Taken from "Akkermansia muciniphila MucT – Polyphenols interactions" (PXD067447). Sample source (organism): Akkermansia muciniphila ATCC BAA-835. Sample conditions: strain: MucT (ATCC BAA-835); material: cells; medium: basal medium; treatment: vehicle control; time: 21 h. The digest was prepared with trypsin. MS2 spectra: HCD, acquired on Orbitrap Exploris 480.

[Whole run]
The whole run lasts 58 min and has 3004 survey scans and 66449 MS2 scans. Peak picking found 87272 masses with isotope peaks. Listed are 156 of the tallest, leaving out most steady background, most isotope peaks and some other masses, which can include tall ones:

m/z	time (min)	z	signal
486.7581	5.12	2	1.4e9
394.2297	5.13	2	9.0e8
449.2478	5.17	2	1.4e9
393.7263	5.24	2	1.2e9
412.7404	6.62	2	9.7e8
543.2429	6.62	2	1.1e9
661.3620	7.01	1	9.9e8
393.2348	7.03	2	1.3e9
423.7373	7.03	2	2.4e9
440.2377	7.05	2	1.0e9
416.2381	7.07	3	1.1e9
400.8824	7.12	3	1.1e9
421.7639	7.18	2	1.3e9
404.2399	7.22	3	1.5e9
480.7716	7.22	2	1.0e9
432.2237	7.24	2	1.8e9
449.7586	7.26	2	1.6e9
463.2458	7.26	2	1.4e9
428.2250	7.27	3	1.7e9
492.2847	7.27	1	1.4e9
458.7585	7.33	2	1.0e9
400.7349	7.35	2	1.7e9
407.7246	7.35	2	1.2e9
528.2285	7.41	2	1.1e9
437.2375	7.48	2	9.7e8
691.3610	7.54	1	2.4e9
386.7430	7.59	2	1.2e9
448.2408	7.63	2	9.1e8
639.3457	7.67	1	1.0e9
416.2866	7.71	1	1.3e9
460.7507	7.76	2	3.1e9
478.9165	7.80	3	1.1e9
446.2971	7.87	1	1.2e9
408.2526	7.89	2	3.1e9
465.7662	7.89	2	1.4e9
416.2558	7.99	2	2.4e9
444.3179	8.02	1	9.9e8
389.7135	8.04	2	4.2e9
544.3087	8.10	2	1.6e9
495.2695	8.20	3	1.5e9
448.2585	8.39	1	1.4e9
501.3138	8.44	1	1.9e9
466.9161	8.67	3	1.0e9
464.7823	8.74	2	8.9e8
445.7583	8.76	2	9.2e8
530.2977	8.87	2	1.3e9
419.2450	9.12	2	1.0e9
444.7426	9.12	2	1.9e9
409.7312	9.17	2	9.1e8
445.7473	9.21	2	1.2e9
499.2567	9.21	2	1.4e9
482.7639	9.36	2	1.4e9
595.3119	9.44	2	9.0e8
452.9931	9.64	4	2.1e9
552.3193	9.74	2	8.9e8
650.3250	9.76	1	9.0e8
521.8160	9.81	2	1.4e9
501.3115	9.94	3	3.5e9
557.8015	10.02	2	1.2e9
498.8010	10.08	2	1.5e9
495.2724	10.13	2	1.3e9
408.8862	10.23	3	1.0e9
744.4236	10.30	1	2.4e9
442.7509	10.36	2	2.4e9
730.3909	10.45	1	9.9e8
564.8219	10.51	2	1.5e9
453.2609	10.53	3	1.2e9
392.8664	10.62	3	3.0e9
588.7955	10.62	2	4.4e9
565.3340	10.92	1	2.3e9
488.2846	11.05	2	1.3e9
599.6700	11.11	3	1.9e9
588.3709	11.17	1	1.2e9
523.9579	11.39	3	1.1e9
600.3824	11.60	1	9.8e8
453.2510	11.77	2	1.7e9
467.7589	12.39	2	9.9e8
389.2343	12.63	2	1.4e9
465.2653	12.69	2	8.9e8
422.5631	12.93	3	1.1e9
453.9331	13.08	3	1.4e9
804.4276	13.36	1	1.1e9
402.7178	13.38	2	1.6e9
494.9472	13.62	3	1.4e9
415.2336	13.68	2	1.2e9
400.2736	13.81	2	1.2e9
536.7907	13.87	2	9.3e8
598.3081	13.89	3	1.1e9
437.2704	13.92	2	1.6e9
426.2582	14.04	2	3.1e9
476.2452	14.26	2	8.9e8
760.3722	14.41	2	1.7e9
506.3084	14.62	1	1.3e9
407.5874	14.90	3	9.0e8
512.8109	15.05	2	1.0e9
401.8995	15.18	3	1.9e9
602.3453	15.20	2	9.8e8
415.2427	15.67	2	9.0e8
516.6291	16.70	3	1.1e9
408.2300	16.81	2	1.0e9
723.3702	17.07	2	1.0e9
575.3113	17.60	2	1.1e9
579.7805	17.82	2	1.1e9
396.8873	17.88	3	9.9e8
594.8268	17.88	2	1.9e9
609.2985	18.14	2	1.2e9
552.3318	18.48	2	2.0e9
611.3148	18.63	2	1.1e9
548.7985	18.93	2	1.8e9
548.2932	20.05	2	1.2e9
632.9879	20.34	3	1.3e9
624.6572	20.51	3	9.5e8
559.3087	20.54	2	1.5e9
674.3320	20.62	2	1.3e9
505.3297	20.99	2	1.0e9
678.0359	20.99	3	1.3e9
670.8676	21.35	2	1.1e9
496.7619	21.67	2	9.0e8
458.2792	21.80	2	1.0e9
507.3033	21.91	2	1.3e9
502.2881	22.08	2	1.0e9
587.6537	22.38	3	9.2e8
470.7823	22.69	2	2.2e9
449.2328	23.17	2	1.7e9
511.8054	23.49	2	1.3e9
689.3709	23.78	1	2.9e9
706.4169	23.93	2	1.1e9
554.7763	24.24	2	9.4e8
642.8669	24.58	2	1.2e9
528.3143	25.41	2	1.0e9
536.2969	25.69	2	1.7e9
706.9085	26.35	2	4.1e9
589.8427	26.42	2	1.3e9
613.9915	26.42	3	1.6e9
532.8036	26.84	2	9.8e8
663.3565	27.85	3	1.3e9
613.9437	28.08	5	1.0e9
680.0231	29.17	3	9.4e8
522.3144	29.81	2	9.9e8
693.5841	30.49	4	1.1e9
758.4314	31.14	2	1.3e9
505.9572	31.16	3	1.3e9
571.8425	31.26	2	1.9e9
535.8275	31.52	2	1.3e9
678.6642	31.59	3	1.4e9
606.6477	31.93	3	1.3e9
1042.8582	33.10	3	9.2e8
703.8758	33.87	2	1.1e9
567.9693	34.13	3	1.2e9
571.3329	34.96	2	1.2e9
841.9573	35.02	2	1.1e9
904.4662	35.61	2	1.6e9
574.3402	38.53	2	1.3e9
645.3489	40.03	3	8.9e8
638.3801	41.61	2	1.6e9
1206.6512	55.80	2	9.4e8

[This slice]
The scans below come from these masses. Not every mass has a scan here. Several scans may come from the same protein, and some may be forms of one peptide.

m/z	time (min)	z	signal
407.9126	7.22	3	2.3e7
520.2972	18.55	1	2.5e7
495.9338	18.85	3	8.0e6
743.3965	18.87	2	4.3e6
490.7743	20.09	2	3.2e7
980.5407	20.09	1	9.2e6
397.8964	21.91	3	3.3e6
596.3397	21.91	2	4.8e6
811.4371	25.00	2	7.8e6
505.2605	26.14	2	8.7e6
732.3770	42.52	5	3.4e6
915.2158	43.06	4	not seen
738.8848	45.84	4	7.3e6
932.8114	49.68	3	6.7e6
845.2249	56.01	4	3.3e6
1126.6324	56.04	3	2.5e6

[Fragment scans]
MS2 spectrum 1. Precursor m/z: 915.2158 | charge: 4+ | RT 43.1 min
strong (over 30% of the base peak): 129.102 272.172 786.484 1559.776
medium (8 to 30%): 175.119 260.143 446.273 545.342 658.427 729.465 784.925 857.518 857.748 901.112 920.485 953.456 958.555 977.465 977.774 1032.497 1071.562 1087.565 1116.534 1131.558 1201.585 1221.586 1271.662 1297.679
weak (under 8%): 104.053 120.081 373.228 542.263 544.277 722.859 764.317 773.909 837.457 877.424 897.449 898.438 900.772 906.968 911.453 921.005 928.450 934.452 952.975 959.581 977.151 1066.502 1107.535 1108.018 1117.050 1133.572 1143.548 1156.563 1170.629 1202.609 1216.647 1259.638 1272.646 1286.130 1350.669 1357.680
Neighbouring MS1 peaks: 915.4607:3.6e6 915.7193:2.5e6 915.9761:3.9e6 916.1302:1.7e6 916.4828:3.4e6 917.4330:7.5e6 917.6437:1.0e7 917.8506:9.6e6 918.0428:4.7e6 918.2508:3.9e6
Rank 1: MKLDYVDIFYAHRHDPETPLEETAGALVTAVR, 0.90
Source protein: Aldo/keto reductase (Amuc_1527, B2ULG1)
Peaks accounted for:
- 786.484: y8
- 857.518: y9
- 545.342: y5
- 658.427: y6
- 446.273: y4
- 958.555: y10
- 260.143: b2
- 729.465: y7
- 901.112: b22^3 13C
- 1221.586: b20^2
- 1116.534: b18^2
- 175.119: y1
- 857.748: b21^3
- 1107.535: b9-18
- 1108.018: b18-17^2
- 104.053: imm M
- 120.081: imm F
- 373.228: b3
- 952.975: b15^2
- 934.452: b23^3
- 1133.572: y30^3
- 1216.647: y12
- 977.151: b25^3
- 1156.563: b19-17^2
- 1286.130: b21^2
- 900.772: b22^3
Looks chimeric with: FDPTVTVSFHLTVDPR/2 at m/z 915.97, with y2 272.172, y7 837.457, y9 1071.562, y10 1170.629, b14 1559.776

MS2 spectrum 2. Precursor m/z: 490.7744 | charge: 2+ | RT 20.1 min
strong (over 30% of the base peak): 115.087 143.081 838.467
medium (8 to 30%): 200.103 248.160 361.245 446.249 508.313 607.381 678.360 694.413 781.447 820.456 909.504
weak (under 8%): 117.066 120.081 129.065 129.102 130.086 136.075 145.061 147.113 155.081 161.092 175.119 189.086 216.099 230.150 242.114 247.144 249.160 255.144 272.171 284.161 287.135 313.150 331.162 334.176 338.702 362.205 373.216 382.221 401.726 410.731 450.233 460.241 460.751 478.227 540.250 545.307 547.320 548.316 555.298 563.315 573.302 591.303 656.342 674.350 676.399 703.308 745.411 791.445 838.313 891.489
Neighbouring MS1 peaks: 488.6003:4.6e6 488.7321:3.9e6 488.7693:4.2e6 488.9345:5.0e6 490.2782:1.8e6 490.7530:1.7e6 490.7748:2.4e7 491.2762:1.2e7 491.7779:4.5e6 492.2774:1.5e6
Rank 1: AAGSSVFLTK, 0.99
Source protein: Aldo/keto reductase (Amuc_1527, B2ULG1)
Peaks accounted for:
- 838.467: y8
- 115.087: a2
- 143.081: b2
- 508.313: y4
- 694.413: y6
- 781.447: y7
- 909.504: y9
- 361.245: y3
- 248.160: y2
- 820.456: y8-18
- 607.381: y5
- 200.103: b3
- 446.249: y9-18^2
- 147.113: y1
- 410.731: y8-18^2
- 129.102: y1-18
- 382.221: y7-18^2
- 120.081: imm F
- 129.065: AG internal
- 145.061: GS internal
- 334.176: SVF internal
- 130.086: y1-17
- 117.066: GS-28 internal
- 891.489: y9-18
- 331.162: GSSV internal
- 230.150: y2-18
- 287.135: b4
- 216.099: AGS internal
- 338.702: y6-18^2
- 362.205: FLT internal
- 247.144: VF internal
- 676.399: y6-18

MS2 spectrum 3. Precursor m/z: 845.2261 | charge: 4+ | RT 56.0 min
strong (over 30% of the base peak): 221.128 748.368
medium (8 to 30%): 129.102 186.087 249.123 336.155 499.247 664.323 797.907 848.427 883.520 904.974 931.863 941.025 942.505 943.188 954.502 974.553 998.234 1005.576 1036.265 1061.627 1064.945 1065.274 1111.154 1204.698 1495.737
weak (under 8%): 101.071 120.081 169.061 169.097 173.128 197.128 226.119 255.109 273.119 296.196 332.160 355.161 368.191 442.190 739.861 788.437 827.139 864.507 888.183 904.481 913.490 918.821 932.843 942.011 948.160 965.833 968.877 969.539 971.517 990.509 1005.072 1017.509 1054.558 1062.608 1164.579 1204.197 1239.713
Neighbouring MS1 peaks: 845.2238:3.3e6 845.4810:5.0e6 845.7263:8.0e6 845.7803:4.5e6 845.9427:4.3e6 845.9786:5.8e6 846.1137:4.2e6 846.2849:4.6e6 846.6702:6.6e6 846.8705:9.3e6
Rank 1: GQSLAQMALAWVLKDPVVTTALIGASRPSQIR, 0.99
Source protein: Aldo/keto reductase (Amuc_1527, B2ULG1)
Peaks accounted for:
- 1065.274: y30^3 13C
- 883.520: y17^2
- 904.974: b17^2
- 998.234: y28^3
- 186.087: b2
- 1061.627: y20^2
- 941.025: y18^2
- 1005.576: y19^2 13C
- 931.863: y26^3
- 974.553: y27^3
- 954.502: y9-17
- 1064.945: y30^3
- 1111.154: y21^2
- 169.061: b2-17
- 273.119: b3
- 1005.072: y19^2
- 888.183: y25^3
- 255.109: b3-18
- 1239.713: y23^2
- 296.196: PVV internal
- 101.071: imm Q
- 864.507: y24^3
- 368.191: b4-18

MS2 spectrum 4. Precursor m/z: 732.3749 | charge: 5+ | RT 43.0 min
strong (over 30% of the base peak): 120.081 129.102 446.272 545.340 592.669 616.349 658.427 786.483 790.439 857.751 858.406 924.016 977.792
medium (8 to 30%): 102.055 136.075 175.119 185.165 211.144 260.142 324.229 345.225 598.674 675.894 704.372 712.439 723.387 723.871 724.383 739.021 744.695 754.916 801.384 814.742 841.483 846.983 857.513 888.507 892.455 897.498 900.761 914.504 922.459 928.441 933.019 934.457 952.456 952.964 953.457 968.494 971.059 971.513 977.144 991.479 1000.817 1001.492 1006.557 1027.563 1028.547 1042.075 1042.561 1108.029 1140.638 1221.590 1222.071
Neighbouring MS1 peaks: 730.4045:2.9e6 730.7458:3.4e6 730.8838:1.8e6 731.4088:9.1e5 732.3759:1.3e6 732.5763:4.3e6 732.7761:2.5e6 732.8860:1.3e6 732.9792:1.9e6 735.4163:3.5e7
The same neutral mass as scan 1, in a different charge state and at about the same time. Recurring here: that scan's b23^3, b25^3, y1, y4, y5, y6, y8 and y9.
Rank 1: MKLDYVDIFYAHRHDPETPLEETAGALVTAVR, 0.90
Source protein: Aldo/keto reductase (Amuc_1527, B2ULG1)
Peaks accounted for:
- 545.340: y5
- 446.272: y4
- 786.483: y8
- 120.081: imm F
- 658.427: y6
- 857.751: b21^3
- 814.742: b20^3
- 977.144: b25^3
- 900.761: b22^3
- 102.055: imm E
- 260.142: b2
- 136.075: imm Y
- 857.513: y9
- 345.225: y3
- 211.144: PL internal
- 1221.590: b20^2
- 952.964: b15^2
- 934.457: b23^3
- 744.695: b18^3
- 1001.492: b16^2
- 175.119: y1
- 1108.029: b18-17^2
- 1000.817: b26^3
- 712.439: y7-17

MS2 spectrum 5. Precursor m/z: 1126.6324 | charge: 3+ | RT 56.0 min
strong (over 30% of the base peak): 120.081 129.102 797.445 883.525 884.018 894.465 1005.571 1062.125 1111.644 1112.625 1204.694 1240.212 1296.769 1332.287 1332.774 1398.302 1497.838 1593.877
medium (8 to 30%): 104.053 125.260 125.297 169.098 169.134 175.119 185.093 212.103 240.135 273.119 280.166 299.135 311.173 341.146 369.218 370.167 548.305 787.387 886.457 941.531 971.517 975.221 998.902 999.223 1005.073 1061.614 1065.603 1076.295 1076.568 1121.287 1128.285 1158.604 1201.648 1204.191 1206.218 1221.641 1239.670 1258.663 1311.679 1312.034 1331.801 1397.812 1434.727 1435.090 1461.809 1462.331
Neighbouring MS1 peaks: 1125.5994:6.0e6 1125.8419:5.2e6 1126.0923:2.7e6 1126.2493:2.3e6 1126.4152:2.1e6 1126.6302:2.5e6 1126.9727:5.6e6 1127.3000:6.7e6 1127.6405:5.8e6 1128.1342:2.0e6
Same neutral mass as scan 3, at another charge and at about the same time. The peaks in common include scan 3's b3, y17^2, y19^2 and y20^2.
Rank 1: GQSLAQMALAWVLKDPVVTTALIGASRPSQIR, 0.90
Source protein: Aldo/keto reductase (Amuc_1527, B2ULG1)
Peaks accounted for:
- 1593.877: b31-17^2
- 883.525: y17^2
- 1005.571: y19^2 13C
- 1497.838: b14
- 971.517: b10
- 1061.614: y20^2
- 1005.073: y19^2
- 1204.191: b23^2
- 787.387: b8
- 104.053: imm M
- 1331.801: y25^2
- 175.119: y1
- 273.119: b3

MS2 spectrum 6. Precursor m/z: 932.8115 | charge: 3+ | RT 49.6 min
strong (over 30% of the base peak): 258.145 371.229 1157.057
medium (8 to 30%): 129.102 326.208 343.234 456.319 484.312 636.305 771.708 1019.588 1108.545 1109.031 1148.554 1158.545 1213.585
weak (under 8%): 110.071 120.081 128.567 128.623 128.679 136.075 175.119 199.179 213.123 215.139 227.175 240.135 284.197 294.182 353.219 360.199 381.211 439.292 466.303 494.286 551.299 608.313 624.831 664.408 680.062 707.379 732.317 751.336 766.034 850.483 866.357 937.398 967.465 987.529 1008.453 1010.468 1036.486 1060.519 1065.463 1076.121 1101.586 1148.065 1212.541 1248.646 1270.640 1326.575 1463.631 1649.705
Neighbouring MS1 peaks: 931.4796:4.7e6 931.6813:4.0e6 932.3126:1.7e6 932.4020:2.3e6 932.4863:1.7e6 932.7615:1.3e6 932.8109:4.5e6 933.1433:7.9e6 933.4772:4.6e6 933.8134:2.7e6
Rank 1: SGLLLPPVSLGLWHNFGAADDFENAR, 0.99
Source protein: Aldo/keto reductase (Amuc_1527, B2ULG1)
Peaks accounted for:
- 1157.057: y21^2
- 258.145: b3
- 371.229: b4
- 456.319: a5
- 484.312: b5
- 1148.554: y21-17^2
- 343.234: a4
- 1213.585: y22^2
- 636.305: y5
- 1065.463: y10
- 751.336: y6
- 1326.575: y12
- 1463.631: y13
- 1212.541: y11
- 466.303: b5-18
- 353.219: b4-18
- 120.081: imm F
- 1010.468: y18^2
- 175.119: y1
- 937.398: y8
- 294.182: PPV internal
- 110.071: imm H
- 227.175: LL internal
- 1649.705: y14
- 240.135: b3-18
- 381.211: PPVS internal
- 866.357: y7
- 199.179: LL-28 internal
- 360.199: y3
- 732.317: y13^2
- 284.197: GLL internal

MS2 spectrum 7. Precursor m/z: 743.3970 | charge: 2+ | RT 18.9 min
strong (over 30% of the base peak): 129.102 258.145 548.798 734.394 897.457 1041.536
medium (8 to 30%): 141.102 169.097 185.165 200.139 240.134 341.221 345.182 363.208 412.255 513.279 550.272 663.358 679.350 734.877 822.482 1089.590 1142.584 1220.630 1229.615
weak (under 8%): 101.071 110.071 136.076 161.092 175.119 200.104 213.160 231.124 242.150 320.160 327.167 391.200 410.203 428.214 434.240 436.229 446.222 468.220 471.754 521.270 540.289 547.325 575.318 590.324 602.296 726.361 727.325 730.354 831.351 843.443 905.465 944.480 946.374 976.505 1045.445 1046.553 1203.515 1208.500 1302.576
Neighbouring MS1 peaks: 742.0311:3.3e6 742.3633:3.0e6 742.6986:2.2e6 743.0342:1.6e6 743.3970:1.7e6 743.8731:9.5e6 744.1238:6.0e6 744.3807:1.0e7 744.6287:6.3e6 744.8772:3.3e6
Rank 1: KHMLASLDQSLSR, 0.90
Source protein: Aldo/keto reductase (Amuc_1527, B2ULG1)
Peaks accounted for:
- 734.394: p-18^2
- 679.350: y12^2
- 734.877: p-17^2
- 1220.630: y11
- 1089.590: y10
- 175.119: y1
- 101.071: imm Q
- 976.505: y9
- 110.071: imm H
- 905.465: y8
- 590.324: y5

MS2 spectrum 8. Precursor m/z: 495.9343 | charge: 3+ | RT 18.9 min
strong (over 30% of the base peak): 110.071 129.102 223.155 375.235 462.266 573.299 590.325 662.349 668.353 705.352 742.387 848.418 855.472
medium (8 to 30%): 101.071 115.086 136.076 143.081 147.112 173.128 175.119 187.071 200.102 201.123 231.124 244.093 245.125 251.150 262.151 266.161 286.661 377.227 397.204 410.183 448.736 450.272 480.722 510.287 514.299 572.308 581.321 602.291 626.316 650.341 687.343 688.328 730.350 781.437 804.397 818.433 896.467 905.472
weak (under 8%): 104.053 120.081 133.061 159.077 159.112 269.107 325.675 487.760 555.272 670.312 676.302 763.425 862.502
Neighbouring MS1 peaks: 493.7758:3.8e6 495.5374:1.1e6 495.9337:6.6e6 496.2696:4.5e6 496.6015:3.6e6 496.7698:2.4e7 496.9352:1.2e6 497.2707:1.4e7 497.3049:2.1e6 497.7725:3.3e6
The same neutral mass as scan 7, at another charge and at about the same time. Shared peaks include that scan's y1, y5 and y8.
Rank 1: KHMLASLDQSLSR, 0.99
Source protein: Aldo/keto reductase (Amuc_1527, B2ULG1)
Peaks accounted for:
- 462.266: y4
- 705.352: y6
- 590.325: y5
- 110.071: imm H
- 668.353: b6
- 573.299: y5-17
- 375.235: y3
- 175.119: y1
- 262.151: y2
- 173.128: SL-28 internal
- 650.341: b6-18
- 581.321: b5
- 688.328: y6-17
- 101.071: imm Q
- 896.467: b8
- 510.287: b4
- 781.437: b7
- 448.736: b8^2
- 397.204: b3
- 286.661: y5-18^2
- 818.433: y7
- 687.343: y6-18
- 201.123: SL internal
- 245.125: y2-17
- 905.472: y8
- 244.093: DQ internal
- 266.161: b2
- 325.675: b6-18^2
- 159.077: AS internal
- 763.425: b7-18
- 269.107: HM internal
- 104.053: imm M

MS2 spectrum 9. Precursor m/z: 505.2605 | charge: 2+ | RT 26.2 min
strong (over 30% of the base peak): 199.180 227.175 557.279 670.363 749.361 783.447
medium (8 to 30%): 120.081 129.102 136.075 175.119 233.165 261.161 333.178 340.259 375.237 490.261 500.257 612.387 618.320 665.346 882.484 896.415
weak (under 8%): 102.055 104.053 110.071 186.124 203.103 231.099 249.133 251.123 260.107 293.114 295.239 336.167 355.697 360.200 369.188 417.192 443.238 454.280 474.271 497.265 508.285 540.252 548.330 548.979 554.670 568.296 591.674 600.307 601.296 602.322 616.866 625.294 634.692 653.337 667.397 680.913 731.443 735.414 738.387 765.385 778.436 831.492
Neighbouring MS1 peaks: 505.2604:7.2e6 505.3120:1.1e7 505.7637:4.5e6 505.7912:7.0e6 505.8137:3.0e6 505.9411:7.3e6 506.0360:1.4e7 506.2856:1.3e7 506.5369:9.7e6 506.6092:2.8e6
Rank 1: IFMQDLSR, 0.99
Source protein: Aldo/keto reductase (Amuc_1527, B2ULG1)
Peaks accounted for:
- 749.361: y6
- 233.165: a2
- 618.320: y5
- 120.081: imm F
- 261.161: b2
- 490.261: y4
- 175.119: y1
- 375.237: y3
- 104.053: imm M
- 601.296: y5-17
- 600.307: y5-18
Looks chimeric with: ILILGGGPNR/2 at m/z 505.31, with b2 227.175, b3 340.259, y4 443.238, y5 500.257, y6 557.279, y7 670.363, y8 783.447

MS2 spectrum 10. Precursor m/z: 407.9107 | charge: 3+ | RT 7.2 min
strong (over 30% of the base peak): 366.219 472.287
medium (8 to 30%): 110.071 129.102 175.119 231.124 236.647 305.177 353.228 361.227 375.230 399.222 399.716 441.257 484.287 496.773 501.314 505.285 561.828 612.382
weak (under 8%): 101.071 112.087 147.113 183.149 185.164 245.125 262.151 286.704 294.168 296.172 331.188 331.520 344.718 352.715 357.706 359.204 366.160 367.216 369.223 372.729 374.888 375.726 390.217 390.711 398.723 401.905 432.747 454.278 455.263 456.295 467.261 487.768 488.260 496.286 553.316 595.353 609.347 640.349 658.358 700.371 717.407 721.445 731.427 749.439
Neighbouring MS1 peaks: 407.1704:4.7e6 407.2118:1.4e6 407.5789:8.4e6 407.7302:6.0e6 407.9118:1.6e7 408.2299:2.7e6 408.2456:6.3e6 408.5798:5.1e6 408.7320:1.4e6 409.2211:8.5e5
Rank 1: VLQHGDKIRR, 0.95
Source protein: Aldo/keto reductase (Amuc_1527, B2ULG1)
Peaks accounted for:
- 110.071: imm H
- 175.119: y1
- 441.257: y7^2
- 505.285: y8^2
- 561.828: y9^2
- 496.773: y8-17^2
- 185.164: a2
- 496.286: y8-18^2
- 286.704: y4^2
- 112.087: imm R-17
- 374.888: y9^3
- 372.729: y6^2
- 401.905: p-18^3
- 432.747: y7-17^2
- 553.316: y9-17^2
- 101.071: imm Q
Looks chimeric with: RVVEKHPLSR/3 at m/z 407.58, with y2 262.151, y4 472.287, b4 484.287, y5 609.347, b5 612.382, b6 749.439

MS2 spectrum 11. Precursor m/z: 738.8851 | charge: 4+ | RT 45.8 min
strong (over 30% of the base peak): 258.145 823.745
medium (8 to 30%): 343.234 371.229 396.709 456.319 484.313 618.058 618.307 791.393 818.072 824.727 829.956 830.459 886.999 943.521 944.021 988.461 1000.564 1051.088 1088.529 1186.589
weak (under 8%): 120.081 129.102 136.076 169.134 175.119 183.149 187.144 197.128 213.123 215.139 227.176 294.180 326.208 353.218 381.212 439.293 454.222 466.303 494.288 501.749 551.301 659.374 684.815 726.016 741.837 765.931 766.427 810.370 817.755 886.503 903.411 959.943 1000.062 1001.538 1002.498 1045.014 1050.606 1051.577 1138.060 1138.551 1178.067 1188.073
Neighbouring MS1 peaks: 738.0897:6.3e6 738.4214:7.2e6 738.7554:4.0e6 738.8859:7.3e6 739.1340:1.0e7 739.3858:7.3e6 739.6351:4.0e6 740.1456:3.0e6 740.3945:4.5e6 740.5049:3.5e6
Relative to scan 6, the neutral mass is about 156.10 Da heavier. The peaks in common include scan 6's b3, b4, b5 and y1. Shifted by that mass, divided by the ion's charge: that scan's y13^2 to 810.370 (y14^2 here), y18^2 to 1088.529 (y19^2 here).
Rank 1: SGLLLPPVSLGLWHNFGAADDFENARR, 0.99
Source protein: Aldo/keto reductase (Amuc_1527, B2ULG1)
Peaks accounted for:
- 823.745: y22^3
- 258.145: b3
- 791.393: y21^3
- 371.229: b4
- 1186.589: y21^2
- 1088.529: y19^2
- 988.461: y17^2
- 396.709: y6^2
- 484.313: b5
- 456.319: a5
- 343.234: a4
- 810.370: y14^2
- 454.222: y7^2
- 903.411: y15^2
- 741.837: y13^2
- 175.119: y1
- 197.128: PV internal
- 120.081: imm F
- 1045.014: y18^2
- 1138.060: y20^2
- 466.303: b5-18
- 353.218: b4-18
- 169.134: PV-28 internal
- 726.016: y19^3
- 1178.067: y21-17^2
- 959.943: y16^2
- 381.212: PPVS internal
- 294.180: PPV internal
- 227.176: LL internal
- 684.815: y12^2

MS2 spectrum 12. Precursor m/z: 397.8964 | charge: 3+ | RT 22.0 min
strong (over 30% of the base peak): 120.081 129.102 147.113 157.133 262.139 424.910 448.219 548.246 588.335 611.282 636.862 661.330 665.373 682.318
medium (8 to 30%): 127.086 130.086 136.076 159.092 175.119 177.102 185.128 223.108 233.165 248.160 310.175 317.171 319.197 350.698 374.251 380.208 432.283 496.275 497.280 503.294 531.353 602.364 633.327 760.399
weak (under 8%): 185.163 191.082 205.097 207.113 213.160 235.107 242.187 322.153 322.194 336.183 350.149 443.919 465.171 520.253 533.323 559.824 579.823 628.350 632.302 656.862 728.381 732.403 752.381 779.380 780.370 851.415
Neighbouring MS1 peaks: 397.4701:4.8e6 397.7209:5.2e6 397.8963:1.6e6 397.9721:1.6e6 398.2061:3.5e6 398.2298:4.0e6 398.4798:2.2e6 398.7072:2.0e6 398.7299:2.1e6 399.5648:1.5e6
Rank 1: FRDELVIATK, 0.99
Source protein: Aldo/keto reductase (Amuc_1527, B2ULG1)
Peaks accounted for:
- 120.081: imm F
- 129.102: y1-18
- 661.330: b5
- 548.246: b4
- 147.113: y1
- 432.283: y4
- 319.197: y3
- 248.160: y2
- 130.086: y1-17
- 760.399: b6
- 531.353: y5
- 520.253: a4
- 732.403: a6

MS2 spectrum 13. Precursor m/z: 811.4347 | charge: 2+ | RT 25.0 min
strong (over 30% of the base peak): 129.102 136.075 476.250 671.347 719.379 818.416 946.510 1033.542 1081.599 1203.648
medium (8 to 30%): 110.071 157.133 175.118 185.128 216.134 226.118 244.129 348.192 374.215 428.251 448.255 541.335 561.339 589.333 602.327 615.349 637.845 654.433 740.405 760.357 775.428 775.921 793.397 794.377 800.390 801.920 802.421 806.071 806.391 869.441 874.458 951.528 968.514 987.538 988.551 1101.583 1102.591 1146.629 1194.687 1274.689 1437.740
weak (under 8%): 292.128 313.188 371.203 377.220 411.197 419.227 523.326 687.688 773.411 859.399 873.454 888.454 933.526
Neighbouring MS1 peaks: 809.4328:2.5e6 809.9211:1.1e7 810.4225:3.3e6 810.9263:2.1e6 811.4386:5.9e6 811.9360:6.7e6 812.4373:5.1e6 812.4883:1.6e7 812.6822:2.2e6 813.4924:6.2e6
Rank 1: ALYAGISKFPAEQAR, 0.90
Source protein: Aldo/keto reductase (Amuc_1527, B2ULG1)
Peaks accounted for:
- 1033.542: y9
- 671.347: y6
- 818.416: y7
- 719.379: y13^2
- 1203.648: y11
- 136.075: imm Y
- 946.510: y8
- 476.250: b5
- 1274.689: y12
- 348.192: b3
- 637.845: y12^2
- 602.327: y11^2
- 1146.629: y10
- 951.528: b9
- 1102.591: b11-17
- 175.118: y1
- 185.128: b2
- 448.255: a5
- 157.133: a2
- 561.339: a6
- 775.921: y14^2
- 1437.740: y13
- 589.333: b6
- 216.134: SK internal
- 374.215: y3
- 419.227: b4
- 292.128: YAG internal
- 933.526: b9-18
Looks chimeric with: LADKIIVELNAAHSK/2 at m/z 811.47, with y3 371.203, b4 428.251, b5 541.335, y7 740.405, y8 869.441, y9 968.514, y10 1081.599, y11 1194.687

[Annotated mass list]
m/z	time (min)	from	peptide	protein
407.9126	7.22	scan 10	VLQHGDKIRR	Aldo/keto reductase (B2ULG1)
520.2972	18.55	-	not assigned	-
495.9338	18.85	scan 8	KHMLASLDQSLSR	Aldo/keto reductase (B2ULG1)
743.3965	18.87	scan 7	KHMLASLDQSLSR	Aldo/keto reductase (B2ULG1)
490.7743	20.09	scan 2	AAGSSVFLTK	Aldo/keto reductase (B2ULG1)
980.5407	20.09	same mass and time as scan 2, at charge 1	AAGSSVFLTK	Aldo/keto reductase (B2ULG1)
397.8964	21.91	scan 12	FRDELVIATK	Aldo/keto reductase (B2ULG1)
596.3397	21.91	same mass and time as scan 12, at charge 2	FRDELVIATK	Aldo/keto reductase (B2ULG1)
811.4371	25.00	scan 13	ALYAGISKFPAEQAR	Aldo/keto reductase (B2ULG1)
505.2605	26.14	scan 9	IFMQDLSR	Aldo/keto reductase (B2ULG1)
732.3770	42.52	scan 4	MKLDYVDIFYAHRHDPETPLEETAGALVTAVR	Aldo/keto reductase (B2ULG1)
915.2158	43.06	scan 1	MKLDYVDIFYAHRHDPETPLEETAGALVTAVR	Aldo/keto reductase (B2ULG1)
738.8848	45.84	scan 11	SGLLLPPVSLGLWHNFGAADDFENARR	Aldo/keto reductase (B2ULG1)
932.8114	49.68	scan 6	SGLLLPPVSLGLWHNFGAADDFENAR	Aldo/keto reductase (B2ULG1)
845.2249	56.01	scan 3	GQSLAQMALAWVLKDPVVTTALIGASRPSQIR	Aldo/keto reductase (B2ULG1)
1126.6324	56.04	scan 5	GQSLAQMALAWVLKDPVVTTALIGASRPSQIR	Aldo/keto reductase (B2ULG1)

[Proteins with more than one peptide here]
- Scans 1, 2, 3, 4, 5, 6, 7, 8, 9, 10, 11, 12 and 13: 10 peptides of Aldo/keto reductase (Amuc_1527, B2ULG1). These scans cover residues 21-47, 80-97, 114-158, 162-176, 243-252, 255-264 and 273-304 of its 329 residues.